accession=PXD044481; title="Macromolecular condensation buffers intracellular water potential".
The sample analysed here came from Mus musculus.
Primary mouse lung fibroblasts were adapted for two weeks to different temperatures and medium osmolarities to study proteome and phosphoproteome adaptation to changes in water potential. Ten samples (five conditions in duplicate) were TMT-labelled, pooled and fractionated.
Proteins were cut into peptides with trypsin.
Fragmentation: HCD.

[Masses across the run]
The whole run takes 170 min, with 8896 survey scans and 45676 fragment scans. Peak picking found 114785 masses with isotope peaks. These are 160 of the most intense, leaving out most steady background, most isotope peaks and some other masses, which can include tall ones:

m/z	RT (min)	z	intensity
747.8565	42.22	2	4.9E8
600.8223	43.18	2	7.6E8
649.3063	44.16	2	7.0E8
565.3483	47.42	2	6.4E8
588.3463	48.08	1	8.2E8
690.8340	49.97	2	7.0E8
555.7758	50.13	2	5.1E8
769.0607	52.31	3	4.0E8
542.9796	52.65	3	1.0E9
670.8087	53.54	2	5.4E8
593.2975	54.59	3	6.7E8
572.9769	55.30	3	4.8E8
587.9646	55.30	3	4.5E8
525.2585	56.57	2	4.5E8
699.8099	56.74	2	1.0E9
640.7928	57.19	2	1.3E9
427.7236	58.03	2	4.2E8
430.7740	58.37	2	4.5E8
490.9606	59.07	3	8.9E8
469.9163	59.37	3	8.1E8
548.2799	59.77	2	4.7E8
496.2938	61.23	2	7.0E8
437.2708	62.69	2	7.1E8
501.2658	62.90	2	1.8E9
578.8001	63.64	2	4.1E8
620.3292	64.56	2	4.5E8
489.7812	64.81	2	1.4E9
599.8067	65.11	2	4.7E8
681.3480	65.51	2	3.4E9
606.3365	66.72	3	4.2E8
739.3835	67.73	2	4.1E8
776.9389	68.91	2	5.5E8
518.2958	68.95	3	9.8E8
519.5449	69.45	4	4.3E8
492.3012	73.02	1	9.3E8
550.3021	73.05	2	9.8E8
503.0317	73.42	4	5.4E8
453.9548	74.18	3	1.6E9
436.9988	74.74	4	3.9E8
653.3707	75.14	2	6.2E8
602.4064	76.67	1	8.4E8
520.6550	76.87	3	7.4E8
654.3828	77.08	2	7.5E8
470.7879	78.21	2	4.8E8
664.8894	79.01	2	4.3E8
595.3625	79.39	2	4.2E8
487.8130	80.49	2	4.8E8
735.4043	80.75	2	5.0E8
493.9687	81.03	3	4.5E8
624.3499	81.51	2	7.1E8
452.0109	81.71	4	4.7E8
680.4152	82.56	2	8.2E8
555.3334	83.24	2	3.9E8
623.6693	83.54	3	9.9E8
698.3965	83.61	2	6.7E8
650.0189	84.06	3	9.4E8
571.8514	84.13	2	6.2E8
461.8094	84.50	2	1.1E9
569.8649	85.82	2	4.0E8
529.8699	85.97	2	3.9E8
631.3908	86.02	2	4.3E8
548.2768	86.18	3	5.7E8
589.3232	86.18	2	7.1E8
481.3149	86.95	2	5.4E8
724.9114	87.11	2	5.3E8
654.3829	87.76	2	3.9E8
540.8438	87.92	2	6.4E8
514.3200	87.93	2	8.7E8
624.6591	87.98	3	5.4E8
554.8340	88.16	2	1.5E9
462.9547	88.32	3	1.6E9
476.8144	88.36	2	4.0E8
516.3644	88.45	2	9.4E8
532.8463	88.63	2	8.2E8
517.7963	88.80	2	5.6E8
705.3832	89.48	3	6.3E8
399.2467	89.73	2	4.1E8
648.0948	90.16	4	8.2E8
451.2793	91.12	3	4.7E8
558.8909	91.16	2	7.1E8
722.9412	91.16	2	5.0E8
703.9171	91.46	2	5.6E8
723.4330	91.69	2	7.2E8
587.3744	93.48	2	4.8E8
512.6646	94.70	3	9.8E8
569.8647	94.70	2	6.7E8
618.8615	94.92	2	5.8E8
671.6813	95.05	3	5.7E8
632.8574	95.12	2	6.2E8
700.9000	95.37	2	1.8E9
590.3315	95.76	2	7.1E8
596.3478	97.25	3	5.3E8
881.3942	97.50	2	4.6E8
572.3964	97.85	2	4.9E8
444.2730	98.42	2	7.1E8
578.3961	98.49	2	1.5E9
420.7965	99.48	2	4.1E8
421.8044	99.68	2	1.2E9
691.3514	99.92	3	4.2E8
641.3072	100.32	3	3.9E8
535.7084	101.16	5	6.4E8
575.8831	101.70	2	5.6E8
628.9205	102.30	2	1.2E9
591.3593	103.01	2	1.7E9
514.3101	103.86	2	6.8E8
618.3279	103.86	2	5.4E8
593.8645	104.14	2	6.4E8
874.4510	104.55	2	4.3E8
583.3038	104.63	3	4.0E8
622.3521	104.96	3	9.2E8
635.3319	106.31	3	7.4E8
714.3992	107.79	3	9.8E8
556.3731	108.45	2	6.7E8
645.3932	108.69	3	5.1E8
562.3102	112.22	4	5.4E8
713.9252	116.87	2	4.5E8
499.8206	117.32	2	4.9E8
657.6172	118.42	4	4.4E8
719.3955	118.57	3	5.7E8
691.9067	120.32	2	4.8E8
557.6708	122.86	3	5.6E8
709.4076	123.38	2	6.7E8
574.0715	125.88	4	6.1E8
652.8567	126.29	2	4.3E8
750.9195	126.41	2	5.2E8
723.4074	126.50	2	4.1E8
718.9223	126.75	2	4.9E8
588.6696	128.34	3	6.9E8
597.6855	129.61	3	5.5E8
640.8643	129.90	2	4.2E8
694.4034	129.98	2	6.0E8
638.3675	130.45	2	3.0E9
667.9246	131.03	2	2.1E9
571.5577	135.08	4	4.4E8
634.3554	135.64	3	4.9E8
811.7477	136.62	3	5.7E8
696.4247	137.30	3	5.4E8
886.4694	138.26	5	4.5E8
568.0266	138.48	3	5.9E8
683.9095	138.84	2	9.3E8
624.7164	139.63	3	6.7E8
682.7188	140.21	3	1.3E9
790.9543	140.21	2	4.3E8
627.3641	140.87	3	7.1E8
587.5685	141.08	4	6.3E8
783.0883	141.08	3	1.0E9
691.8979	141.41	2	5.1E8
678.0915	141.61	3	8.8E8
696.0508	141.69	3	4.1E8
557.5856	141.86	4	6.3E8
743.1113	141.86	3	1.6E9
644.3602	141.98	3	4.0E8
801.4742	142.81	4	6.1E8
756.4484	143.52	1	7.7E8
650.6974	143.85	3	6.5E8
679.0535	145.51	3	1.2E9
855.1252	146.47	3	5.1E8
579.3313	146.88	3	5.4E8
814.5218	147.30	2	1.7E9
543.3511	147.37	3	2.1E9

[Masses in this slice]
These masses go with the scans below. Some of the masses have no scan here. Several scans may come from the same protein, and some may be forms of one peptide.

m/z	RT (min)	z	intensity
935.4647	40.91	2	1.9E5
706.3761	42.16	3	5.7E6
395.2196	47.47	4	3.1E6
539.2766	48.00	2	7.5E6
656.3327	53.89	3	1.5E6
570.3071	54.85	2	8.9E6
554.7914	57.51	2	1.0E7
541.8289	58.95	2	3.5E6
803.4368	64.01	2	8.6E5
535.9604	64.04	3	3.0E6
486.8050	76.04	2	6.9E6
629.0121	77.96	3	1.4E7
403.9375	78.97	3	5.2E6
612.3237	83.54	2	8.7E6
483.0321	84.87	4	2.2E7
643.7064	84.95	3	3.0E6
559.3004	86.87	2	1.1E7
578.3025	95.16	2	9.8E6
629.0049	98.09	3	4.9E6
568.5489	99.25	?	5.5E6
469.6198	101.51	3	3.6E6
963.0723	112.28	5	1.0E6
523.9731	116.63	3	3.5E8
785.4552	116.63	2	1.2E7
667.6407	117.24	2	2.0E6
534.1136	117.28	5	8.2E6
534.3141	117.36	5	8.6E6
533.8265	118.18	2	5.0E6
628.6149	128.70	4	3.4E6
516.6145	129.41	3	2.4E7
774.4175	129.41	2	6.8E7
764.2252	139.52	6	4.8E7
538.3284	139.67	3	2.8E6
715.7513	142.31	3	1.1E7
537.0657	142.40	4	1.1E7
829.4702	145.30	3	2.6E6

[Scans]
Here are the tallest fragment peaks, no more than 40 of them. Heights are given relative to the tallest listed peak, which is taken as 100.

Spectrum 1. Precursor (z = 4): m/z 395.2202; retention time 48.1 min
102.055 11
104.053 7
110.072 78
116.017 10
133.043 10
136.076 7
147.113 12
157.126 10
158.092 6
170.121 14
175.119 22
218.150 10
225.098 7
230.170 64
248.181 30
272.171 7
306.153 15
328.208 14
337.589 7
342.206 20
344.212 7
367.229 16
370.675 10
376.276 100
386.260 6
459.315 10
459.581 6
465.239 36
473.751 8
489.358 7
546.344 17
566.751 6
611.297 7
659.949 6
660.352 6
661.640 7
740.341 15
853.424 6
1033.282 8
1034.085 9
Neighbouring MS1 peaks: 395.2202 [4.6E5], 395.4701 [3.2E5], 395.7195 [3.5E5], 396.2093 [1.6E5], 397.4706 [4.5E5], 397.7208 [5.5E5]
What each peak is: none
Interpretation: no peptide assigned

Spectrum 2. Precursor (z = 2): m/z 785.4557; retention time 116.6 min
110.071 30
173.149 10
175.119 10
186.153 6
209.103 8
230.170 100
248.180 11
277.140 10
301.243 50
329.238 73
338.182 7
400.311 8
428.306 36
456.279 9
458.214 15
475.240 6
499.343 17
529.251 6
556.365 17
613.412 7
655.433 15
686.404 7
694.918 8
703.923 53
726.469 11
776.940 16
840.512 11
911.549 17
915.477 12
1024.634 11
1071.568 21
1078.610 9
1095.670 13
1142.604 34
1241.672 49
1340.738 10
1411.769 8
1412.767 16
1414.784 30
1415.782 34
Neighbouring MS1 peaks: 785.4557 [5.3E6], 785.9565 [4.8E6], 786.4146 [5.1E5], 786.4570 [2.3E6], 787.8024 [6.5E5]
What each peak is: [(338.182, "y(2) +RY"), (475.240, "y(3) +H"), (915.477, "y(8)"), (1071.568, "y(10) +GV"), (1142.604, "y(11) +A"), (1241.672, "y(12) +V"), (329.238, "b(1) +[TMT6plex]-V"), (428.306, "b(2) +V"), (499.343, "b(3) +A"), (556.365, "b(4) +G"), (655.433, "b(5) +V"), (726.469, "b(6) +A"), (840.512, "b(7) +N"), (911.549, "b(8) +A"), (1024.634, "b(9) +L"), (1095.670, "b(10) +A"), (694.918, "b(12)(2+) +HR"), (458.214, "y(3)-17"), (529.251, "y(4)-17"), (686.404, "b(12)-17(2+)"), (301.243, "a(1)"), (400.311, "a(2)"), (776.940, "p-17(2+)"), (209.103, "internal AH"), (110.071, "imm. H"), (230.170, "whole tag")]
Interpretation: [TMT6plex]-VVAGVANALAHRY, firm

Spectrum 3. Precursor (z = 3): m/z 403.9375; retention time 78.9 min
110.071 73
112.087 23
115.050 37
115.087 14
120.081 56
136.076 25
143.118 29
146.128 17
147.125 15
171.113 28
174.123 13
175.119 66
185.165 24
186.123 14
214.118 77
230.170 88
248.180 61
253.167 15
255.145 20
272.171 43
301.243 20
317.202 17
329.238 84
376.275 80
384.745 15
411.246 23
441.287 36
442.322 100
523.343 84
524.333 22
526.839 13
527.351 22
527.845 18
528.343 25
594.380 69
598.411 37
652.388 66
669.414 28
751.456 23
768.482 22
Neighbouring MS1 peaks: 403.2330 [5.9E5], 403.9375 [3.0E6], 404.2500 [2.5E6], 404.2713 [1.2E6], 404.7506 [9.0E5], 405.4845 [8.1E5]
What each peak is: [(175.119, "y(1) +R"), (272.171, "y(2) +P"), (669.414, "y(6)"), (768.482, "y(7) +V"), (384.745, "y(7)(2+)"), (441.287, "y(8)(2+) +I"), (329.238, "b(1) +[TMT6plex]-V"), (442.322, "b(2) +I"), (598.411, "b(4) +VG"), (255.145, "y(2)-17"), (411.246, "y(3)-17"), (523.343, "y(4)-18"), (524.333, "y(4)-17"), (652.388, "y(6)-17"), (751.456, "y(7)-17"), (301.243, "a(1)"), (112.087, "imm. R-17"), (230.170, "whole tag")]
Interpretation: [TMT6plex]-VIVGAIRPR, firm

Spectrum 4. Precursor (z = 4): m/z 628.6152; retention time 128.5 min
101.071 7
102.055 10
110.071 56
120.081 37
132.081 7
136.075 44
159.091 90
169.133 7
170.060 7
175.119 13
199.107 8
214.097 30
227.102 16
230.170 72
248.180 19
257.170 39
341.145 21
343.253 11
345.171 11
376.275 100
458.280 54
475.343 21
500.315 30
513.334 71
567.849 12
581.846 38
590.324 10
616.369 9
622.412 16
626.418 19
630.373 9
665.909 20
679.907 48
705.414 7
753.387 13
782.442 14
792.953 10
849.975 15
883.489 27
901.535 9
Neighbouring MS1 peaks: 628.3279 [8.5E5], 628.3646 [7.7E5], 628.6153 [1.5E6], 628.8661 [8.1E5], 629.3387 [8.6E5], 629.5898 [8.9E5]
What each peak is: [(376.275, "y(1) +K[TMT6plex]"), (513.334, "y(2) +H"), (257.170, "y(2)(2+)"), (626.418, "y(3) +L"), (343.253, "b(1) +[TMT6plex]-L"), (458.280, "b(2) +D"), (500.315, "b(5)(2+) +PSK[TMT6plex]"), (581.846, "b(6)(2+) +Y"), (630.373, "b(7)(2+) +P"), (679.907, "b(8)(2+) +V"), (792.953, "b(10)(2+) +PE"), (849.975, "b(11)(2+) +N"), (199.107, "internal PE-28"), (227.102, "internal PE"), (341.145, "internal PEN"), (705.414, "internal PSK[TMT6plex]Y"), (901.535, "internal PSK[TMT6plex]YPV"), (102.055, "imm. E"), (110.071, "imm. H"), (136.075, "imm. Y"), (159.091, "imm. W"), (230.170, "whole tag")]
Interpretation: [TMT6plex]-LDPSK[TMT6plex]YPVPENWLHK[TMT6plex] selected as M+1, firm

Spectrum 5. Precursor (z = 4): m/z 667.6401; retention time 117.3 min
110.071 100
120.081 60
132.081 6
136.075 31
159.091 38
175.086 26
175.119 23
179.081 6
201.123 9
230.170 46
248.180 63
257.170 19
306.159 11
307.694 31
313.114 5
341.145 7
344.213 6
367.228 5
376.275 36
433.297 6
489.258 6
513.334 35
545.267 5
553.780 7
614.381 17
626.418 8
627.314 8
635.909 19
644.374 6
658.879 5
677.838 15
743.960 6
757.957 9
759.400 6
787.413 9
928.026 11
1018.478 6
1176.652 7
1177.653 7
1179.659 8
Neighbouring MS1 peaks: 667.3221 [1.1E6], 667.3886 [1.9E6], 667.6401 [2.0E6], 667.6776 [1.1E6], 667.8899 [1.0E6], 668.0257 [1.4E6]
What each peak is: [(376.275, "y(1) +K[TMT6plex]"), (513.334, "y(2) +H"), (257.170, "y(2)(2+)"), (626.418, "y(3) +L"), (614.381, "b(3) +[TMT6plex]-RLD"), (307.694, "b(3)(2+)"), (757.957, "b(9)(2+)"), (928.026, "b(12)(2+) +PEN"), (341.145, "internal PEN"), (110.071, "imm. H"), (136.075, "imm. Y"), (159.091, "imm. W"), (230.170, "whole tag")]
Interpretation: [TMT6plex]-RLDPSK[TMT6plex]YPVPENWLHK[TMT6plex] selected as M+1, good

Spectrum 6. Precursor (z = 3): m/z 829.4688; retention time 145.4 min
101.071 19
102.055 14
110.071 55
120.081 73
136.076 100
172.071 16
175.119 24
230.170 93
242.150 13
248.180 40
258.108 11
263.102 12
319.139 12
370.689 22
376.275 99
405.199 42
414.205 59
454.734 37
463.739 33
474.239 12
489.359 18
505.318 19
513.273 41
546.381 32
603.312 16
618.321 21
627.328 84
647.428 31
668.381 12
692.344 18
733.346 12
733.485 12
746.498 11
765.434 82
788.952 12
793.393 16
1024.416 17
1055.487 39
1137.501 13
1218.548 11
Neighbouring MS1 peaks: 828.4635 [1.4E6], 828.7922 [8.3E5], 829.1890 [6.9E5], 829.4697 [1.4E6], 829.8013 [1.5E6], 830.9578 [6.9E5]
What each peak is: [(376.275, "y(1) +K[TMT6plex]"), (505.318, "y(2) +E"), (668.381, "y(3) +Y"), (765.434, "y(4) +P"), (603.312, "b(4)"), (370.689, "b(5)(2+) +H"), (414.205, "b(6)(2+) +S"), (463.739, "b(7)(2+) +V"), (513.273, "b(8)(2+) +V"), (627.328, "b(10)(2+) +LD"), (405.199, "b(6)-18(2+)"), (454.734, "b(7)-18(2+)"), (618.321, "b(10)-18(2+)"), (242.150, "internal LQ"), (101.071, "imm. Q"), (102.055, "imm. E"), (110.071, "imm. H"), (136.076, "imm. Y"), (230.170, "whole tag")]
Interpretation: [TMT6plex]-NMGAHSVVLDLLQIPYEK[TMT6plex] selected as M+1, firm

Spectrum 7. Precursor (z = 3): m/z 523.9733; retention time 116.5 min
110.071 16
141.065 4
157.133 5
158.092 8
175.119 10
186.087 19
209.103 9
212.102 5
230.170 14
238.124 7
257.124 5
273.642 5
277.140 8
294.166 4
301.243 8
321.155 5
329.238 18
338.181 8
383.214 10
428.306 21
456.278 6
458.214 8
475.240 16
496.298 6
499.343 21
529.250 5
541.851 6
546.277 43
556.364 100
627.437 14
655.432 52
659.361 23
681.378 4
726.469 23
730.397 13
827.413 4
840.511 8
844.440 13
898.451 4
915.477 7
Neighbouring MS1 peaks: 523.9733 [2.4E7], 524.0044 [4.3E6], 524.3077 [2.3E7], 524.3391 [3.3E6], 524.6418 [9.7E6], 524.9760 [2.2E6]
The same neutral mass as scan 2, in a different charge state and at about the same time. Recurring here: scan 2's b(3), b(4), b(5), b(6), b(7), y(2), y(3) and y(8).
What each peak is: [(338.181, "y(2) +RY"), (475.240, "y(3) +H"), (238.124, "y(3)(2+)"), (546.277, "y(4) +A"), (273.642, "y(4)(2+)"), (659.361, "y(5) +L"), (730.397, "y(6) +A"), (844.440, "y(7) +N"), (915.477, "y(8) +A"), (329.238, "b(1) +[TMT6plex]-V"), (428.306, "b(2) +V"), (499.343, "b(3) +A"), (556.364, "b(4) +G"), (655.432, "b(5) +V"), (726.469, "b(6) +A"), (840.511, "b(7) +N"), (321.155, "y(2)-17"), (458.214, "y(3)-17"), (529.250, "y(4)-17"), (827.413, "y(7)-17"), (898.451, "y(8)-17"), (301.243, "a(1)"), (627.437, "a(5)"), (158.092, "internal AN-28"), (186.087, "internal AN"), (209.103, "internal AH"), (257.124, "internal ANA"), (294.166, "internal HR"), (110.071, "imm. H"), (230.170, "whole tag")]
Interpretation: [TMT6plex]-VVAGVANALAHRY, firm

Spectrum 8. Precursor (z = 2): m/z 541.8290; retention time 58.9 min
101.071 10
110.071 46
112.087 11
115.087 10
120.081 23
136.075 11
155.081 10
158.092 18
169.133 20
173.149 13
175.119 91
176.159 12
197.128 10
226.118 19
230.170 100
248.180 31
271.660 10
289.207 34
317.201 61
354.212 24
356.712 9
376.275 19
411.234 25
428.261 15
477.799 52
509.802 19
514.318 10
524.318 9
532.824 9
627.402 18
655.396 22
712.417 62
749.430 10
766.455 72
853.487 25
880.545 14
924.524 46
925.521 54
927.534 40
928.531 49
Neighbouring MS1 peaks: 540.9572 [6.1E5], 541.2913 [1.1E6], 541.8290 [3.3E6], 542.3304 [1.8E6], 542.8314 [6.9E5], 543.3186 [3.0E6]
What each peak is: [(175.119, "y(1) +R"), (428.261, "y(4) +GPV"), (766.455, "y(7) +PQL"), (317.201, "b(1) +[TMT6plex]-S"), (655.396, "b(4) +PQL"), (712.417, "b(5) +G"), (158.092, "y(1)-17"), (354.212, "y(3)-17"), (411.234, "y(4)-17"), (524.318, "y(5)-17"), (749.430, "y(7)-17"), (289.207, "a(1)"), (514.318, "a(3)"), (627.402, "a(4)"), (532.824, "p-18(2+)"), (155.081, "internal GP"), (169.133, "internal PV-28"), (197.128, "internal PV"), (226.118, "internal PQ"), (101.071, "imm. Q"), (112.087, "imm. R-17"), (230.170, "whole tag")]
Interpretation: [TMT6plex]-SPQLGPVR, firm

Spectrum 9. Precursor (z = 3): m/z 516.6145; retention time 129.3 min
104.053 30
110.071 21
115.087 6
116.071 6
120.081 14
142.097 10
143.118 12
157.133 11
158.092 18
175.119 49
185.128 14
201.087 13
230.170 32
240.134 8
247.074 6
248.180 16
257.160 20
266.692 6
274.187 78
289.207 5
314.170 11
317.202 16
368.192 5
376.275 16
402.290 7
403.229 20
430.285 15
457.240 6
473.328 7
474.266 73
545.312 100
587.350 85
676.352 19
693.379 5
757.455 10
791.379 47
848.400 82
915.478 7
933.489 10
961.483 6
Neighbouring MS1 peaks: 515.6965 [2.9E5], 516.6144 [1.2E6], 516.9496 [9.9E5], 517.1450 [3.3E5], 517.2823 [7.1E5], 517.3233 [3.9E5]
What each peak is: [(175.119, "y(1) +R"), (274.187, "y(2) +V"), (403.229, "y(3) +E"), (474.266, "y(4) +A"), (587.350, "y(5) +I"), (757.455, "y(7) +GI"), (317.202, "b(1) +[TMT6plex]-S"), (430.285, "b(2) +L"), (545.312, "b(3) +D"), (676.352, "b(4) +M"), (791.379, "b(5) +D"), (848.400, "b(6) +G"), (961.483, "b(7) +I"), (158.092, "y(1)-17"), (257.160, "y(2)-17"), (457.240, "y(4)-17"), (289.207, "a(1)"), (402.290, "a(2)"), (933.489, "a(7)"), (157.133, "internal IA-28"), (185.128, "internal IA"), (201.087, "internal AE"), (247.074, "internal DM"), (314.170, "internal IAE"), (104.053, "imm. M"), (230.170, "whole tag")]
Interpretation: [TMT6plex]-SLDMDGIIAEVR, firm

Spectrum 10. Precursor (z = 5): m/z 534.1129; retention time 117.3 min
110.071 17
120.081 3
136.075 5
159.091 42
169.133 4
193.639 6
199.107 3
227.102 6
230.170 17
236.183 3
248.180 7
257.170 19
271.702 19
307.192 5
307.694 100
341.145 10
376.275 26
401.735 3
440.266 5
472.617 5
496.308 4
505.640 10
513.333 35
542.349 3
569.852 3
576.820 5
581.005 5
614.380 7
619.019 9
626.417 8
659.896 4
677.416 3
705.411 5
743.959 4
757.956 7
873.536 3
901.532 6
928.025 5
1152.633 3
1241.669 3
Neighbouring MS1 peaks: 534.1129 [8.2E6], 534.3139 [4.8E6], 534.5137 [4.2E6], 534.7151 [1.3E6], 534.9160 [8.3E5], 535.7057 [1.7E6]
What each peak is: [(376.275, "y(1) +K[TMT6plex]"), (513.333, "y(2) +H"), (257.170, "y(2)(2+)"), (626.417, "y(3) +L"), (1152.633, "y(7)"), (576.820, "y(7)(2+)"), (193.639, "b(1)(2+) +[TMT6plex]-R"), (614.380, "b(3) +LD"), (307.694, "b(3)(2+)"), (659.896, "b(7)(2+)"), (440.266, "b(7)(3+)"), (472.617, "b(8)(3+) +P"), (757.956, "b(9)(2+) +V"), (505.640, "b(9)(3+)"), (581.005, "b(11)(3+) +PE"), (928.025, "b(12)(2+) +N"), (619.019, "b(12)(3+)"), (496.308, "y(2)-17"), (569.852, "b(6)-17(2+)"), (199.107, "internal PE-28"), (227.102, "internal PE"), (341.145, "internal PEN"), (542.349, "internal PSK[TMT6plex]"), (705.411, "internal PSK[TMT6plex]Y"), (901.532, "internal PSK[TMT6plex]YPV"), (110.071, "imm. H"), (136.075, "imm. Y"), (159.091, "imm. W"), (230.170, "whole tag")]
Interpretation: [TMT6plex]-RLDPSK[TMT6plex]YPVPENWLHK[TMT6plex], firm

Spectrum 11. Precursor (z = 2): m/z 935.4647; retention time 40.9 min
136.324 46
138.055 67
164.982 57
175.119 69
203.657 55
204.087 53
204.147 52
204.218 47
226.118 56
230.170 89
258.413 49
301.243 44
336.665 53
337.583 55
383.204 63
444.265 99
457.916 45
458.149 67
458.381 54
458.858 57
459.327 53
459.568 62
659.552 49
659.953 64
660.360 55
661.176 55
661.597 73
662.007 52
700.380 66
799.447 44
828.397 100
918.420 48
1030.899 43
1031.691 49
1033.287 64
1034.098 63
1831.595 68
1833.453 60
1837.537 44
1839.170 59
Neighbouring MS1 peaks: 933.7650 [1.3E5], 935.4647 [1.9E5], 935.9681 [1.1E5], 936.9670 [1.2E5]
What each peak is: [(175.119, "y(1) +R"), (828.397, "y(7)"), (444.265, "b(2) +[TMT6plex]-VD"), (700.380, "b(4) +QQ"), (799.447, "b(5) +V"), (383.204, "y(3)-17"), (301.243, "a(1)"), (230.170, "whole tag")]
Interpretation: [TMT6plex]-VDQQVQDNENAPQR, good

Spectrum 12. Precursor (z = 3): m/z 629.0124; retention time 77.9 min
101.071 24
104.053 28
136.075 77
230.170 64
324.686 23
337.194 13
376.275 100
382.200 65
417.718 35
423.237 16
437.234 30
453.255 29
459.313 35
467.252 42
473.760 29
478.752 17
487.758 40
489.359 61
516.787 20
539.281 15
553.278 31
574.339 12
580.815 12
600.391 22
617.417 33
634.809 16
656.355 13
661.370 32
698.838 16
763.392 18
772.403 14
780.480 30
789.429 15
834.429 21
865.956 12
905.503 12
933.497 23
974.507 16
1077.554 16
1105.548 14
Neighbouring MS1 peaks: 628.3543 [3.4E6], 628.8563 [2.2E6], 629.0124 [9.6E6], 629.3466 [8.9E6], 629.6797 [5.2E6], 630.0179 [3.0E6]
What each peak is: [(376.275, "y(1) +K[TMT6plex]"), (489.359, "y(2) +I"), (617.417, "y(3) +Q"), (780.480, "y(4) +Y"), (337.194, "b(4)(2+)"), (437.234, "b(6)(2+) +AE"), (974.507, "b(7) +T"), (487.758, "b(7)(2+)"), (1105.548, "b(8) +M"), (553.278, "b(8)(2+)"), (634.809, "b(9)(2+) +Y"), (698.838, "b(10)(2+) +Q"), (600.391, "y(3)-17"), (656.355, "b(4)-17"), (478.752, "b(7)-18(2+)"), (1077.554, "a(8)"), (101.071, "imm. Q"), (104.053, "imm. M"), (136.075, "imm. Y"), (230.170, "whole tag")]
Interpretation: [TMT6plex]-SRAEAETMYQIK[TMT6plex], firm

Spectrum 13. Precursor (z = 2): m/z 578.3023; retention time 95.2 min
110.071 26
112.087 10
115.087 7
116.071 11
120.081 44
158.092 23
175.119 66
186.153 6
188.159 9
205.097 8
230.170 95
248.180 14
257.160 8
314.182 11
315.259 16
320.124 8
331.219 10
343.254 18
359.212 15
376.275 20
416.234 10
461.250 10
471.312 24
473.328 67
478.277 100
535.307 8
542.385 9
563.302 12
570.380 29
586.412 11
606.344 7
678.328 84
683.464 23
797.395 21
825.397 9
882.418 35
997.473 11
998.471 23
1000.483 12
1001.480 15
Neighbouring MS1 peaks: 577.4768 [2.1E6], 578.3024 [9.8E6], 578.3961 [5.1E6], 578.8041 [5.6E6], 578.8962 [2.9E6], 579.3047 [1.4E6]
What each peak is: [(175.119, "y(1) +R"), (478.277, "y(4) +FGV"), (797.395, "y(7) +GFD"), (359.212, "b(1) +[TMT6plex]-E"), (416.234, "b(2) +G"), (563.302, "b(3) +F"), (678.328, "b(4) +D"), (825.397, "b(5) +F"), (882.418, "b(6) +G"), (158.092, "y(1)-17"), (257.160, "y(2)-17"), (314.182, "y(3)-17"), (461.250, "y(4)-17"), (331.219, "a(1)"), (535.307, "a(3)"), (205.097, "internal GF"), (320.124, "internal GFD"), (112.087, "imm. R-17"), (120.081, "imm. F"), (230.170, "whole tag")]
Interpretation: [TMT6plex]-EGFDFGVR, firm

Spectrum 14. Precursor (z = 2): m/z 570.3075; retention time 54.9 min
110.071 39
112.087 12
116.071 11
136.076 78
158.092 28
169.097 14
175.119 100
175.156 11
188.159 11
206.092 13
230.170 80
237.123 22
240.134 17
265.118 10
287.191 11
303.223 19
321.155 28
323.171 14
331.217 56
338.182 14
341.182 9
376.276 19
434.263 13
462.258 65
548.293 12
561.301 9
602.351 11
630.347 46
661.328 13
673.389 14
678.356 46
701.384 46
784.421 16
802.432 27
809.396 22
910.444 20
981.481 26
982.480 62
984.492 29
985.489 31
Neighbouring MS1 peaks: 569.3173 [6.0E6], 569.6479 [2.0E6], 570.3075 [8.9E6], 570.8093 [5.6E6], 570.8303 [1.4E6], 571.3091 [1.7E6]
What each peak is: [(175.119, "y(1) +R"), (338.182, "y(2) +Y"), (678.356, "y(6)"), (809.396, "y(7) +M"), (331.217, "b(1) +[TMT6plex]-T"), (462.258, "b(2) +M"), (630.347, "b(4) +PA"), (701.384, "b(5) +A"), (802.432, "b(6) +T"), (158.092, "y(1)-17"), (321.155, "y(2)-17"), (661.328, "y(6)-17"), (784.421, "b(6)-18"), (303.223, "a(1)"), (434.263, "a(2)"), (602.351, "a(4)"), (673.389, "a(5)"), (561.301, "p-18(2+)"), (169.097, "internal PA"), (237.123, "internal TY-28"), (240.134, "internal PAA"), (265.118, "internal TY"), (341.182, "internal PAAT"), (112.087, "imm. R-17"), (136.076, "imm. Y"), (230.170, "whole tag")]
Interpretation: [TMT6plex]-TMPAATYR, firm

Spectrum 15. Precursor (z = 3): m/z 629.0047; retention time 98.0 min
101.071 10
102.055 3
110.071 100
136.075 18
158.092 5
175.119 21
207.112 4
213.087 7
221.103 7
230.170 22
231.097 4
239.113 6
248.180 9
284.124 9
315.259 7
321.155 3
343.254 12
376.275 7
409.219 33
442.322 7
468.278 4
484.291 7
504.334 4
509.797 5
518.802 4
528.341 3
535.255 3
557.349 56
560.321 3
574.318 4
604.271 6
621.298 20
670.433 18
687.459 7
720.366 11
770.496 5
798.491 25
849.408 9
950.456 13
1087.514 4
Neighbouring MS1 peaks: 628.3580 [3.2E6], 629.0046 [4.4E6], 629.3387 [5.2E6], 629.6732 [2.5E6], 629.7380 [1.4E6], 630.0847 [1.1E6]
What each peak is: [(175.119, "y(1) +R"), (409.219, "y(3) +AY"), (621.298, "y(5) +PD"), (720.366, "y(6) +V"), (849.408, "y(7) +E"), (950.456, "y(8) +T"), (1087.514, "y(9) +H"), (343.254, "b(1) +[TMT6plex]-I"), (442.322, "b(2) +V"), (557.349, "b(3) +D"), (670.433, "b(4) +L"), (798.491, "b(5) +Q"), (468.278, "b(6)(2+) +H"), (518.802, "b(7)(2+) +T"), (158.092, "y(1)-17"), (321.155, "y(2)-17"), (604.271, "y(5)-17"), (535.255, "y(9)-18(2+)"), (509.797, "b(7)-18(2+)"), (574.318, "b(8)-18(2+)"), (315.259, "a(1)"), (770.496, "a(5)"), (213.087, "internal PD"), (221.103, "internal HT-18"), (231.097, "internal TE"), (239.113, "internal HT"), (284.124, "internal PDA"), (101.071, "imm. Q"), (102.055, "imm. E"), (110.071, "imm. H"), (136.075, "imm. Y"), (230.170, "whole tag")]
Interpretation: [TMT6plex]-IVDLQHTEVPDAYR, firm

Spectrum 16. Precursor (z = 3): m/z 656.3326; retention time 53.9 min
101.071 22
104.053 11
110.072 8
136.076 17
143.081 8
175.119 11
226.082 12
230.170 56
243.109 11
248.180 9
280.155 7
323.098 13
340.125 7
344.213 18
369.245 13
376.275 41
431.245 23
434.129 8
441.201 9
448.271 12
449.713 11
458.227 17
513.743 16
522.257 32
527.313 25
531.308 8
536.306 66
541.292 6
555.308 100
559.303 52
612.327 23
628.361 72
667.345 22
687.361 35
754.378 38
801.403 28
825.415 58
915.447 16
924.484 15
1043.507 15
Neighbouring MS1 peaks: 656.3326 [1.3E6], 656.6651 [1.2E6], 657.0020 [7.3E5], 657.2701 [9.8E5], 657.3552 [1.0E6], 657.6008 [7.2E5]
What each peak is: [(376.275, "y(1) +K[TMT6plex]"), (536.306, "y(2) +C[Carbamidomethyl]"), (667.345, "y(3) +M"), (754.378, "y(4) +S"), (825.415, "y(5) +A"), (924.484, "y(6) +V"), (344.213, "b(1) +[TMT6plex]-N"), (431.245, "b(2) +S"), (559.303, "b(3) +Q"), (687.361, "b(4) +Q"), (801.403, "b(5) +N"), (915.447, "b(6) +N"), (1043.507, "b(7) +Q"), (541.292, "b(3)-18"), (531.308, "a(3)"), (243.109, "internal QN"), (101.071, "imm. Q"), (104.053, "imm. M"), (230.170, "whole tag")]
Interpretation: [TMT6plex]-NSQQNNQVASMC[Carbamidomethyl]K[TMT6plex], firm

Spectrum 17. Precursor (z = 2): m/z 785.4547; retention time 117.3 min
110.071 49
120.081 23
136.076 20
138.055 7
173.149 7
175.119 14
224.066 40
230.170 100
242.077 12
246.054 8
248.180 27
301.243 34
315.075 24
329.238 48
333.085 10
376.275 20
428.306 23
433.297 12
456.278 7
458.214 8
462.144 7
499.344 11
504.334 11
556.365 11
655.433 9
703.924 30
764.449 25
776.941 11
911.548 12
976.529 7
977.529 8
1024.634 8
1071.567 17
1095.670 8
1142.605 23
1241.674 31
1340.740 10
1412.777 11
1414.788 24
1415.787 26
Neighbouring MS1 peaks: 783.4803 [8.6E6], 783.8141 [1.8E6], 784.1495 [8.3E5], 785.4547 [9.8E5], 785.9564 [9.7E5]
The same precursor as scan 2. Shared peaks include that scan's b(4), b(5), b(8), b(9), b(10), y(10), y(11) and y(12).
What each peak is: [(1071.567, "y(10)"), (1142.605, "y(11) +A"), (1241.674, "y(12) +V"), (329.238, "b(1) +[TMT6plex]-V"), (428.306, "b(2) +V"), (499.344, "b(3) +A"), (556.365, "b(4) +G"), (655.433, "b(5) +V"), (911.548, "b(8) +ANA"), (1024.634, "b(9) +L"), (1095.670, "b(10) +A"), (458.214, "y(3)-17"), (301.243, "a(1)"), (776.941, "p-17(2+)"), (110.071, "imm. H"), (136.076, "imm. Y"), (230.170, "whole tag")]
Interpretation: [TMT6plex]-VVAGVANALAHRY, firm

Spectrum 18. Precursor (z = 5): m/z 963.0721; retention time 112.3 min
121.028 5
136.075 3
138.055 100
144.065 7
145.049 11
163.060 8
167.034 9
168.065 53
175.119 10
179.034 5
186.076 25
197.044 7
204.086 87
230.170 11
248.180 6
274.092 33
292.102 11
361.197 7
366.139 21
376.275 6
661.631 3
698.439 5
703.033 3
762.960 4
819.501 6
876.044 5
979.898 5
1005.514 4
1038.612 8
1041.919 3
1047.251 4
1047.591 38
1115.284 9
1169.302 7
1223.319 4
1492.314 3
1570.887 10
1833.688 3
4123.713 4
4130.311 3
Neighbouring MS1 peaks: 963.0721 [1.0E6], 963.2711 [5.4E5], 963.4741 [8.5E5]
What each peak is: [(376.275, "y(1) +K[TMT6plex]"), (1038.612, "y(7)"), (698.439, "y(8)(2+) +K[TMT6plex]"), (762.960, "y(9)(2+) +E"), (819.501, "y(10)(2+) +L"), (876.044, "y(11)(2+) +I"), (138.055, "HexNAc fragment"), (144.065, "HexNAc fragment"), (168.065, "HexNAc-2H2O"), (186.076, "HexNAc-H2O"), (204.086, "HexNAc"), (274.092, "NeuAc-H2O"), (292.102, "NeuAc"), (366.139, "HexHexNAc"), (979.898, "Y0(3+)"), (1047.591, "Y1(3+)"), (1115.284, "Y2(3+)"), (1169.302, "Y3(3+)"), (1223.319, "Y4(3+)"), (1570.887, "Y1(2+)"), (230.170, "whole tag")]
Interpretation: [TMT6plex]-SN[Glycan:HexNAc3Hex6NeuAc1]VSVEENVILEK[TMT6plex]PSHVELK[TMT6plex] selected as M+1, good

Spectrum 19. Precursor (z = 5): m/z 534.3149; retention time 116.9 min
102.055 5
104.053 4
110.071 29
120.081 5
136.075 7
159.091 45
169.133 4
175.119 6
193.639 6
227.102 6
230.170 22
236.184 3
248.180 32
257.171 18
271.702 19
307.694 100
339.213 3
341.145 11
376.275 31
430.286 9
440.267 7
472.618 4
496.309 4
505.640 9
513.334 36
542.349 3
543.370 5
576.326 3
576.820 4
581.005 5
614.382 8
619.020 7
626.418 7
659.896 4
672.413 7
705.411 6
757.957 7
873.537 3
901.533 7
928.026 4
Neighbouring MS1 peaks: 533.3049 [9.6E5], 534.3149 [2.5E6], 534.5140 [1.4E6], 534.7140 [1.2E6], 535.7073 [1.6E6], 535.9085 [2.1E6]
What each peak is: [(376.275, "y(1) +K[TMT6plex]"), (513.334, "y(2) +H"), (257.171, "y(2)(2+)"), (626.418, "y(3) +L"), (576.820, "y(7)(2+)"), (193.639, "b(1)(2+) +[TMT6plex]-R"), (614.382, "b(3) +LD"), (307.694, "b(3)(2+)"), (659.896, "b(7)(2+)"), (440.267, "b(7)(3+)"), (472.618, "b(8)(3+) +P"), (757.957, "b(9)(2+) +V"), (505.640, "b(9)(3+)"), (581.005, "b(11)(3+) +PE"), (928.026, "b(12)(2+) +N"), (619.020, "b(12)(3+)"), (496.309, "y(2)-17"), (227.102, "internal PE"), (341.145, "internal PEN"), (542.349, "internal PSK[TMT6plex]"), (705.411, "internal PSK[TMT6plex]Y"), (901.533, "internal PSK[TMT6plex]YPV"), (102.055, "imm. E"), (110.071, "imm. H"), (136.075, "imm. Y"), (159.091, "imm. W"), (230.170, "whole tag")]
Interpretation: [TMT6plex]-RLDPSK[TMT6plex]YPVPENWLHK[TMT6plex] selected as M+1, firm

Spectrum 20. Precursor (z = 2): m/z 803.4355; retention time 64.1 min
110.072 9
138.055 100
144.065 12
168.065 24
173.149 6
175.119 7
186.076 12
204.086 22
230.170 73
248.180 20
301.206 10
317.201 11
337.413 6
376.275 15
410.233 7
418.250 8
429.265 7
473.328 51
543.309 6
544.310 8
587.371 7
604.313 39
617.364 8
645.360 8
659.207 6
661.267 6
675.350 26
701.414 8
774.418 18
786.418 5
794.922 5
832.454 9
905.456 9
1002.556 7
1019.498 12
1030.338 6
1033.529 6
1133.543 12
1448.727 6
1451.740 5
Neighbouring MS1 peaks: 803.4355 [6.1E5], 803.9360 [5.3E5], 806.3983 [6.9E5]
What each peak is: [(376.275, "y(1) +K[TMT6plex]"), (473.328, "y(2) +P"), (587.371, "y(3) +N"), (701.414, "y(4) +N"), (832.454, "y(5) +M"), (1002.556, "y(7) +AV"), (317.201, "b(1) +[TMT6plex]-S"), (418.250, "b(2) +T"), (604.313, "b(4) +AD"), (675.350, "b(5) +A"), (774.418, "b(6) +V"), (905.456, "b(7) +M"), (1019.498, "b(8) +N"), (1133.543, "b(9) +N"), (794.922, "p-17(2+)"), (230.170, "whole tag")]
Interpretation: [TMT6plex]-STADAVMNNPK[TMT6plex], firm

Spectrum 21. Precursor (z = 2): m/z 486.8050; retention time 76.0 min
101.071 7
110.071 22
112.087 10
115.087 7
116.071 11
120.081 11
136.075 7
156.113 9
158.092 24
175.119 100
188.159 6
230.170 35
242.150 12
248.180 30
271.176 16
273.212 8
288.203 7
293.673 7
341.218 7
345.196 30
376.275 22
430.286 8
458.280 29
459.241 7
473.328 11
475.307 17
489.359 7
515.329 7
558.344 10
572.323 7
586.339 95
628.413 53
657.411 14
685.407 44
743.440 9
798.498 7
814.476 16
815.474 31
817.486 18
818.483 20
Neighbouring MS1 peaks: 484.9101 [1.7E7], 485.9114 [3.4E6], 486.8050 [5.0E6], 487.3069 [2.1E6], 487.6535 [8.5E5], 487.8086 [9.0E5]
What each peak is: none
Interpretation: no reliable match

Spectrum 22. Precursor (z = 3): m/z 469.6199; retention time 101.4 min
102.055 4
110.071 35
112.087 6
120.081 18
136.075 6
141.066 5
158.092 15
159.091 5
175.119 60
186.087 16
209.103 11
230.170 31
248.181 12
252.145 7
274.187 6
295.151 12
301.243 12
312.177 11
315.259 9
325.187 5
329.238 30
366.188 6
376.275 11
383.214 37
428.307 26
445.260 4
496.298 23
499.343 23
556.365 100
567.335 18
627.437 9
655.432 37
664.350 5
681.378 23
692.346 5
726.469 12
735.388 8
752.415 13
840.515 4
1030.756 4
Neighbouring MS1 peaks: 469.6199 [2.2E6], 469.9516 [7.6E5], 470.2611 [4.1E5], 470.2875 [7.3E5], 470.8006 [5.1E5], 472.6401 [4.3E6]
Compared with scan 17, this peptide measures about 163.06 Da lighter. The peaks in common include scan 17's b(1), b(2), b(3), b(4) and b(5).
What each peak is: [(175.119, "y(1) +R"), (312.177, "y(2) +H"), (383.214, "y(3) +A"), (496.298, "y(4) +L"), (567.335, "y(5) +A"), (681.378, "y(6) +N"), (752.415, "y(7) +A"), (329.238, "b(1) +[TMT6plex]-V"), (428.307, "b(2) +V"), (499.343, "b(3) +A"), (556.365, "b(4) +G"), (655.432, "b(5) +V"), (726.469, "b(6) +A"), (840.515, "b(7) +N"), (158.092, "y(1)-17"), (295.151, "y(2)-17"), (366.188, "y(3)-17"), (664.350, "y(6)-17"), (735.388, "y(7)-17"), (301.243, "a(1)"), (627.437, "a(5)"), (186.087, "internal AN"), (209.103, "internal AH"), (110.071, "imm. H"), (112.087, "imm. R-17"), (230.170, "whole tag")]
Interpretation: [TMT6plex]-VVAGVANALAHR, firm

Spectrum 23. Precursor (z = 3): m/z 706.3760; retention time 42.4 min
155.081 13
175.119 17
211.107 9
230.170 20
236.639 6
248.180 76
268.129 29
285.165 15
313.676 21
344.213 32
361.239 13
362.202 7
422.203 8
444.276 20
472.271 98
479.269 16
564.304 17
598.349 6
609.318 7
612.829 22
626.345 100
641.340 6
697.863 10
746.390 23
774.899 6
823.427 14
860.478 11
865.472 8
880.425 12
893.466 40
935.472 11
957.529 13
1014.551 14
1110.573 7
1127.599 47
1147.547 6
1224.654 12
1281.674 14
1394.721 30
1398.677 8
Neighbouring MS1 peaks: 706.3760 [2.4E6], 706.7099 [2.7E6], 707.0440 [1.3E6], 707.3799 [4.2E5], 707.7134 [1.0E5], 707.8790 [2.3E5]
What each peak is: none
Interpretation: no confident match

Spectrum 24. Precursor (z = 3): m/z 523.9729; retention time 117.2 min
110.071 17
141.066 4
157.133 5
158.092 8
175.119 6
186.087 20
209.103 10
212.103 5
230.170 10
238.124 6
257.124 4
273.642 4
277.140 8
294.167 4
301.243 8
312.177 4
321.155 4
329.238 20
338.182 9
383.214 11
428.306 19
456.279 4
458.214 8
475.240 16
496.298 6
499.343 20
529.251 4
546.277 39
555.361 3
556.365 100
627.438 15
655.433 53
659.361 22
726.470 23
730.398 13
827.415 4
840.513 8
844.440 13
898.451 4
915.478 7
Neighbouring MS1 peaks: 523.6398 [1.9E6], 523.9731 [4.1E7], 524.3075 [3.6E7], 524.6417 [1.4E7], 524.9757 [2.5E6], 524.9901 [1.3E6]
Same neutral mass as scan 2, in a different charge state. The peaks in common include that scan's b(3), b(4), b(5), b(6), b(7), y(2), y(3) and y(8).
What each peak is: [(338.182, "y(2) +RY"), (475.240, "y(3) +H"), (238.124, "y(3)(2+)"), (546.277, "y(4) +A"), (273.642, "y(4)(2+)"), (659.361, "y(5) +L"), (730.398, "y(6) +A"), (844.440, "y(7) +N"), (915.478, "y(8) +A"), (329.238, "b(1) +[TMT6plex]-V"), (428.306, "b(2) +V"), (499.343, "b(3) +A"), (556.365, "b(4) +G"), (655.433, "b(5) +V"), (726.470, "b(6) +A"), (840.513, "b(7) +N"), (321.155, "y(2)-17"), (458.214, "y(3)-17"), (529.251, "y(4)-17"), (827.415, "y(7)-17"), (898.451, "y(8)-17"), (301.243, "a(1)"), (627.438, "a(5)"), (158.092, "internal AN-28"), (186.087, "internal AN"), (209.103, "internal AH"), (257.124, "internal ANA"), (294.167, "internal HR"), (110.071, "imm. H"), (230.170, "whole tag")]
Interpretation: [TMT6plex]-VVAGVANALAHRY, firm

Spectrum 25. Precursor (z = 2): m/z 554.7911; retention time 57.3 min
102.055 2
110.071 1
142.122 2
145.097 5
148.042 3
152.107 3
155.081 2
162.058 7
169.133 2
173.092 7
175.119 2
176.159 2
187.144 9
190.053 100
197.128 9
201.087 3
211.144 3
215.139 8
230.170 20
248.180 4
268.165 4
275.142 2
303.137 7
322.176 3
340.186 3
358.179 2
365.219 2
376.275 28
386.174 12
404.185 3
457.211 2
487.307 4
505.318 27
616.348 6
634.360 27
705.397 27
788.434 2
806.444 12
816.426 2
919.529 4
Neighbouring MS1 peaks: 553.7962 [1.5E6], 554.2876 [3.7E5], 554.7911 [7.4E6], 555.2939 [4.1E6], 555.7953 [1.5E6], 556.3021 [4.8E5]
What each peak is: [(376.275, "y(1) +K[TMT6plex]"), (505.318, "y(2) +E"), (634.360, "y(3) +E"), (705.397, "y(4) +A"), (806.444, "y(5) +T"), (919.529, "y(6) +L"), (190.053, "b(1) +[Acetyl]-M[Oxidation]"), (303.137, "b(2) +L"), (404.185, "b(3) +T"), (487.307, "y(2)-18"), (616.348, "y(3)-18"), (788.434, "y(5)-18"), (340.186, "b(3)-64"), (386.174, "b(3)-18"), (457.211, "b(4)-18"), (162.058, "a(1)"), (275.142, "a(2)"), (145.097, "internal TA-28"), (155.081, "internal TA-18"), (173.092, "internal TA"), (187.144, "internal LT-28"), (197.128, "internal LT-18"), (201.087, "internal AE"), (215.139, "internal LT"), (102.055, "imm. E"), (230.170, "whole tag")]
Interpretation: [Acetyl]-M[Oxidation]LTAEEK[TMT6plex], firm

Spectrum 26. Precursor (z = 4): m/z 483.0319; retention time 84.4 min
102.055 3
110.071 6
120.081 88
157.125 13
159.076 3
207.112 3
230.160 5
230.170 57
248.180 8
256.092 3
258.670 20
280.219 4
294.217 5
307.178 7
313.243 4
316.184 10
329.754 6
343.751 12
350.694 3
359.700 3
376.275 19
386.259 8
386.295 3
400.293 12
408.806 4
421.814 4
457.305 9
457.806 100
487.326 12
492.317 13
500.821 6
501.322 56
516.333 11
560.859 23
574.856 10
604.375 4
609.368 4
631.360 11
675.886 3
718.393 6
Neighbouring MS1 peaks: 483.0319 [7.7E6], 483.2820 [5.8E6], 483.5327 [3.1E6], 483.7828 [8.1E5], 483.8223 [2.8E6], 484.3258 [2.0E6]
What each peak is: [(376.275, "y(1) +K[TMT6plex]"), (294.217, "b(1)(2+) +[TMT6plex]-K[TMT6plex]"), (343.751, "b(2)(2+) +V"), (400.293, "b(3)(2+) +L"), (457.806, "b(4)(2+) +D"), (501.322, "b(5)(2+) +S"), (574.856, "b(6)(2+) +F"), (516.333, "y(3)-64"), (492.317, "b(5)-18(2+)"), (609.368, "b(7)-18(2+)"), (120.081, "imm. F"), (230.170, "whole tag")]
Interpretation: [TMT6plex]-K[TMT6plex]VLDSFSNGM[Oxidation]K[TMT6plex], firm

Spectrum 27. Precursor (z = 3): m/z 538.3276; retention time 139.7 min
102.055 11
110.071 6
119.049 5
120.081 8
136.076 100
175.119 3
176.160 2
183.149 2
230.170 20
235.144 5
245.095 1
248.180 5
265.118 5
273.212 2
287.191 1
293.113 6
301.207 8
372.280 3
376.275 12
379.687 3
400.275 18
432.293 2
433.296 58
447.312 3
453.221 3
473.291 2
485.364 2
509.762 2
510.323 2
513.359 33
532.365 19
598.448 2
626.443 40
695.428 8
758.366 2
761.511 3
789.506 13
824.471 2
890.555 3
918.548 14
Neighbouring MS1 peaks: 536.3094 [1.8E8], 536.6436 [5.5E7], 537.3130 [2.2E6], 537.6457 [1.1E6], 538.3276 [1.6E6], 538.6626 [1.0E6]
What each peak is: [(376.275, "y(1) +K[TMT6plex]"), (433.296, "y(2) +G"), (532.365, "y(3) +V"), (695.428, "y(4) +Y"), (824.471, "y(5) +E"), (301.207, "b(1) +[TMT6plex]-A"), (400.275, "b(2) +V"), (513.359, "b(3) +L"), (626.443, "b(4) +L"), (789.506, "b(5) +Y"), (918.548, "b(6) +E"), (273.212, "a(1)"), (372.280, "a(2)"), (485.364, "a(3)"), (598.448, "a(4)"), (761.511, "a(5)"), (890.555, "a(6)"), (265.118, "internal YE-28"), (293.113, "internal YE"), (102.055, "imm. E"), (136.076, "imm. Y"), (230.170, "whole tag")]
Interpretation: [TMT6plex]-AVLLYEYVGK[TMT6plex], firm

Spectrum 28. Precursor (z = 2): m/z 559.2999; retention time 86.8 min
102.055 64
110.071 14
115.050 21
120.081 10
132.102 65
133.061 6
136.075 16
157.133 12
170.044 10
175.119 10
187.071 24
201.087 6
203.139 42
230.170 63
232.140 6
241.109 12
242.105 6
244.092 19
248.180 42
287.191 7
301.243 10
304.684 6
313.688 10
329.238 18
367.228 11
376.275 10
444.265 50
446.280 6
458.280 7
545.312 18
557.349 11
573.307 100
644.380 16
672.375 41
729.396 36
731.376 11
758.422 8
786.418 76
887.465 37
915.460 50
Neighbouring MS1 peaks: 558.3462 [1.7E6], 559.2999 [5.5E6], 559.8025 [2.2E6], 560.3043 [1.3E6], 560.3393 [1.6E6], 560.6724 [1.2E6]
What each peak is: [(132.102, "y(1) +L"), (203.139, "y(2) +A"), (329.238, "b(1) +[TMT6plex]-V"), (444.265, "b(2) +D"), (573.307, "b(3) +E"), (672.375, "b(4) +V"), (729.396, "b(5) +G"), (786.418, "b(6) +G"), (915.460, "b(7) +E"), (301.243, "a(1)"), (545.312, "a(3)"), (644.380, "a(4)"), (758.422, "a(6)"), (887.465, "a(7)"), (115.050, "internal GG"), (187.071, "internal GE"), (201.087, "internal EA"), (244.092, "internal GGE"), (102.055, "imm. E"), (230.170, "whole tag")]
Interpretation: [TMT6plex]-VDEVGGEAL, firm

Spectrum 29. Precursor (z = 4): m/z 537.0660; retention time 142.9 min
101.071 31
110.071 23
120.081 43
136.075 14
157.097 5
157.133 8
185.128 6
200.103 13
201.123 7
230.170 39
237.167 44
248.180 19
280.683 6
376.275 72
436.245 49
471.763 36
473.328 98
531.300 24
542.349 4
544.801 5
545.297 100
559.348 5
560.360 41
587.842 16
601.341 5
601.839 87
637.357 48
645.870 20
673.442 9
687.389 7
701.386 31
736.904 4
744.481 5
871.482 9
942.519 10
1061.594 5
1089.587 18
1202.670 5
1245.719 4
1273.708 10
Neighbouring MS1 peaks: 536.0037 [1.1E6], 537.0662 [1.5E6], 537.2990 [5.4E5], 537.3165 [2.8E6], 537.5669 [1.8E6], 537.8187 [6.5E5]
What each peak is: [(376.275, "y(1) +K[TMT6plex]"), (473.328, "y(2) +P"), (237.167, "y(2)(2+)"), (560.360, "y(3) +S"), (280.683, "y(3)(2+)"), (673.442, "y(4) +L"), (744.481, "y(5) +A"), (871.482, "b(5)"), (436.245, "b(5)(2+)"), (942.519, "b(6) +A"), (471.763, "b(6)(2+)"), (1089.587, "b(7) +F"), (545.297, "b(7)(2+)"), (1202.670, "b(8) +L"), (601.839, "b(8)(2+)"), (1273.708, "b(9) +A"), (637.357, "b(9)(2+)"), (701.386, "b(10)(2+) +Q"), (736.904, "b(11)(2+) +A"), (542.349, "y(3)-18"), (1061.594, "a(7)"), (1245.719, "a(9)"), (157.133, "internal LA-28"), (185.128, "internal LA"), (200.103, "internal AQ"), (201.123, "internal LS"), (101.071, "imm. Q"), (120.081, "imm. F"), (230.170, "whole tag")]
Interpretation: [TMT6plex]-RQELDAFLAQALSPK[TMT6plex], firm

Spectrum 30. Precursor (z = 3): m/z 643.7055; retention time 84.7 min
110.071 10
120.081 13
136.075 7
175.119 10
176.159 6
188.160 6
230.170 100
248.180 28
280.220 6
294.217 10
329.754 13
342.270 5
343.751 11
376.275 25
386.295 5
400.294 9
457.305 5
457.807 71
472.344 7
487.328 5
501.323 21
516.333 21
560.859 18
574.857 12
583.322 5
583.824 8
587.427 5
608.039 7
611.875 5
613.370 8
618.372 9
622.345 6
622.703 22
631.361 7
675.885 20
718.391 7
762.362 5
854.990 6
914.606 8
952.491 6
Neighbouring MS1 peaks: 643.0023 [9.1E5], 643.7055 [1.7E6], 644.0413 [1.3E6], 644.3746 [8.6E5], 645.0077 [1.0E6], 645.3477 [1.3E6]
The same neutral mass as scan 26, in a different charge state and at about the same time. Recurring here: scan 26's b(1)(2+), b(2)(2+), b(3)(2+), b(4)(2+), b(5)(2+), b(6)(2+) and y(1).
What each peak is: [(376.275, "y(1) +K[TMT6plex]"), (587.427, "b(1) +[TMT6plex]-K[TMT6plex]"), (294.217, "b(1)(2+)"), (343.751, "b(2)(2+) +V"), (400.294, "b(3)(2+) +L"), (914.606, "b(4) +D"), (457.807, "b(4)(2+)"), (501.323, "b(5)(2+) +S"), (574.857, "b(6)(2+) +F"), (618.372, "b(7)(2+) +S"), (516.333, "y(3)-64"), (120.081, "imm. F"), (230.170, "whole tag")]
Interpretation: [TMT6plex]-K[TMT6plex]VLDSFSNGM[Oxidation]K[TMT6plex], firm

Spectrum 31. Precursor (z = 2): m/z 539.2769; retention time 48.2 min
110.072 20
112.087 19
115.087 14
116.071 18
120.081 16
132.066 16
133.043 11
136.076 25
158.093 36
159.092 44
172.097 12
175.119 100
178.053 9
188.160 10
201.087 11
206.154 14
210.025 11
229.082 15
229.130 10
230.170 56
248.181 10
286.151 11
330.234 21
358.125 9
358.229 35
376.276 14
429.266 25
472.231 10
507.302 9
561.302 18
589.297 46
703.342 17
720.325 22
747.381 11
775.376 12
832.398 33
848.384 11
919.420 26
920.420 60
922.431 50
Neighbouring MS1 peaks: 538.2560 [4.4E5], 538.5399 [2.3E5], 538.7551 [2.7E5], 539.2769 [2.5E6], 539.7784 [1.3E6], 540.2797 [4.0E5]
What each peak is: [(175.119, "y(1) +R"), (720.325, "y(6)"), (358.229, "b(1) +[TMT6plex]-Q"), (429.266, "b(2) +A"), (589.297, "b(3) +C[Carbamidomethyl]"), (775.376, "b(4) +W"), (832.398, "b(5) +G"), (158.093, "y(1)-17"), (229.130, "y(2)-17"), (286.151, "y(3)-17"), (472.231, "y(4)-17"), (330.234, "a(1)"), (561.302, "a(3)"), (747.381, "a(4)"), (112.087, "imm. R-17"), (133.043, "imm. C(cam)"), (159.092, "imm. W"), (230.170, "whole tag")]
Interpretation: [TMT6plex]-QAC[Carbamidomethyl]WGAR, firm

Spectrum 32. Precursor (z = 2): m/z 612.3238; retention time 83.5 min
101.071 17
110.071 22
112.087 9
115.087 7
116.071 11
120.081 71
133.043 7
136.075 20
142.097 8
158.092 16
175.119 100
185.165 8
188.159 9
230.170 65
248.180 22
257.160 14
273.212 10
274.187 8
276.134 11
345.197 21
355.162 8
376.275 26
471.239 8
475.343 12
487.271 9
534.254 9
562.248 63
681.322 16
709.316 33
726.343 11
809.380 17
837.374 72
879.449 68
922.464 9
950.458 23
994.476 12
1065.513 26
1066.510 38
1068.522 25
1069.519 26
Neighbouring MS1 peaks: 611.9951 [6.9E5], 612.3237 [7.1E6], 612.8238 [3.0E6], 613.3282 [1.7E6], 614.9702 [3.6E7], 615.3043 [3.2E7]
What each peak is: [(175.119, "y(1) +R"), (274.187, "y(2) +V"), (879.449, "y(7)"), (345.197, "b(1) +[TMT6plex]-D"), (562.248, "b(3) +GC[Carbamidomethyl]"), (709.316, "b(4) +F"), (837.374, "b(5) +Q"), (950.458, "b(6) +L"), (158.092, "y(1)-17"), (257.160, "y(2)-17"), (534.254, "a(3)"), (681.322, "a(4)"), (809.380, "a(5)"), (922.464, "a(6)"), (276.134, "internal FQ"), (101.071, "imm. Q"), (112.087, "imm. R-17"), (120.081, "imm. F"), (133.043, "imm. C(cam)"), (230.170, "whole tag")]
Interpretation: [TMT6plex]-DGC[Carbamidomethyl]FQLVR, firm

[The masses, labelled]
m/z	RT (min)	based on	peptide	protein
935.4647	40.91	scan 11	[TMT6plex]-VDQQVQDNENAPQR	Mki67
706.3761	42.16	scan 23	no label	-
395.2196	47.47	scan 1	no label	-
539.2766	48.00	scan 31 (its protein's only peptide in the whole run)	[TMT6plex]-QAC[Carbamidomethyl]WGAR	Coa6 (rests on one peptide)
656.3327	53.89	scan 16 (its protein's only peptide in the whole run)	[TMT6plex]-NSQQNNQVASMC[Carbamidomethyl]K[TMT6plex]	Glmn (rests on one peptide)
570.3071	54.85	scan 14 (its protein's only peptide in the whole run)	[TMT6plex]-TMPAATYR	Apba3 (rests on one peptide)
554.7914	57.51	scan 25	[Acetyl]-M[Oxidation]LTAEEK[TMT6plex]	HBB of Bos taurus (or a close relative), a contaminant
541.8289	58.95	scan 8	[TMT6plex]-SPQLGPVR	Mki67
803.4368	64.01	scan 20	[TMT6plex]-STADAVMNNPK[TMT6plex]	HBB of Bos taurus (or a close relative), a contaminant
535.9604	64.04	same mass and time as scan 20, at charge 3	[TMT6plex]-STADAVMNNPK[TMT6plex]	HBB of Bos taurus (or a close relative), a contaminant
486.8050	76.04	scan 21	no label	-
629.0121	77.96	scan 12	[TMT6plex]-SRAEAETMYQIK[TMT6plex]	Krt8 (or a close relative)
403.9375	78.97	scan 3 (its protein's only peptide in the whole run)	[TMT6plex]-VIVGAIRPR	Rab34 (rests on one peptide)
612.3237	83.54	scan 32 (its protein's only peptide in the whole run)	[TMT6plex]-DGC[Carbamidomethyl]FQLVR	Fbxw9 (rests on one peptide)
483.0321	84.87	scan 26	[TMT6plex]-K[TMT6plex]VLDSFSNGM[Oxidation]K[TMT6plex]	HBB of Bos taurus (or a close relative), a contaminant
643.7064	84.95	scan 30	[TMT6plex]-K[TMT6plex]VLDSFSNGM[Oxidation]K[TMT6plex]	HBB of Bos taurus (or a close relative), a contaminant
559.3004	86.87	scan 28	[TMT6plex]-VDEVGGEAL	HBB of Bos taurus (or a close relative), a contaminant
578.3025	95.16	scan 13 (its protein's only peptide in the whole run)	[TMT6plex]-EGFDFGVR	Lyst (rests on one peptide)
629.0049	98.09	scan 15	[TMT6plex]-IVDLQHTEVPDAYR	Natd1
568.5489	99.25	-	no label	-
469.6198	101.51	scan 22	[TMT6plex]-VVAGVANALAHR	HBB of Bos taurus (or a close relative), a contaminant
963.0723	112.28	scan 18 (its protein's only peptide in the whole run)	[TMT6plex]-SN[Glycan:HexNAc3Hex6NeuAc1]VSVEENVILEK[TMT6plex]PSHVELK[TMT6plex] selected as M+1	Emb (rests on one peptide)
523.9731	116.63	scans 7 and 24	[TMT6plex]-VVAGVANALAHRY	HBB of Bos taurus (or a close relative), a contaminant
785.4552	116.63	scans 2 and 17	[TMT6plex]-VVAGVANALAHRY	HBB of Bos taurus (or a close relative), a contaminant
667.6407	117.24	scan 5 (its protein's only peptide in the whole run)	[TMT6plex]-RLDPSK[TMT6plex]YPVPENWLHK[TMT6plex] selected as M+1	Fen1 (rests on one peptide)
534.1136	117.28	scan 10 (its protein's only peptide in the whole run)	[TMT6plex]-RLDPSK[TMT6plex]YPVPENWLHK[TMT6plex]	Fen1 (rests on one peptide)
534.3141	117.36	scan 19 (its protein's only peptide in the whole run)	[TMT6plex]-RLDPSK[TMT6plex]YPVPENWLHK[TMT6plex] selected as M+1	Fen1 (rests on one peptide)
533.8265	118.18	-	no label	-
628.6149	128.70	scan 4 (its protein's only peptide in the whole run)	[TMT6plex]-LDPSK[TMT6plex]YPVPENWLHK[TMT6plex] selected as M+1	Fen1 (rests on one peptide)
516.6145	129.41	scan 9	[TMT6plex]-SLDMDGIIAEVR	Krt8 (or a close relative)
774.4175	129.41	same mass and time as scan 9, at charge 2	[TMT6plex]-SLDMDGIIAEVR	Krt8 (or a close relative)
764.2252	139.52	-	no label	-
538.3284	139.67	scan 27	[TMT6plex]-AVLLYEYVGK[TMT6plex]	Natd1
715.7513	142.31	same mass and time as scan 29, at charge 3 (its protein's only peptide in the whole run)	[TMT6plex]-RQELDAFLAQALSPK[TMT6plex]	FAM120A (rests on one peptide)
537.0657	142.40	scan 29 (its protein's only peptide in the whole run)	[TMT6plex]-RQELDAFLAQALSPK[TMT6plex]	FAM120A (rests on one peptide)
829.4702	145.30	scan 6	[TMT6plex]-NMGAHSVVLDLLQIPYEK[TMT6plex] selected as M+1	Itpr2

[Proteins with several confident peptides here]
- Scans 2, 7, 17, 20, 22, 24, 25, 26, 28 and 30: 6 peptides of Hemoglobin subunit beta (HBB, P02070, Bos taurus), a common contaminant. These scans cover residues 1-7, 19-27, 48-58, 65-75 and 132-144 of its 145 residues.
- Scans 4, 5, 10 and 19: 2 peptides of Flap endonuclease 1 (Fen1, P39749). These scans cover residues 260-275 of its 378 residues.
- Scans 8 and 11: 2 peptides of Proliferation marker protein Ki-67 (Mki67, E9PVX6). These scans cover residues 854-867 and 1587-1594 of its 3177 residues.
- Scans 9 and 12: 2 peptides of Keratin, type II cytoskeletal 8 (Krt8, P11679). These scans cover residues 259-270 and 280-291 of its 490 residues.
- Scans 15 and 27: 2 peptides of Protein NATD1 (Natd1, Q9DBW3). These scans cover residues 38-47 and 49-62 of its 110 residues.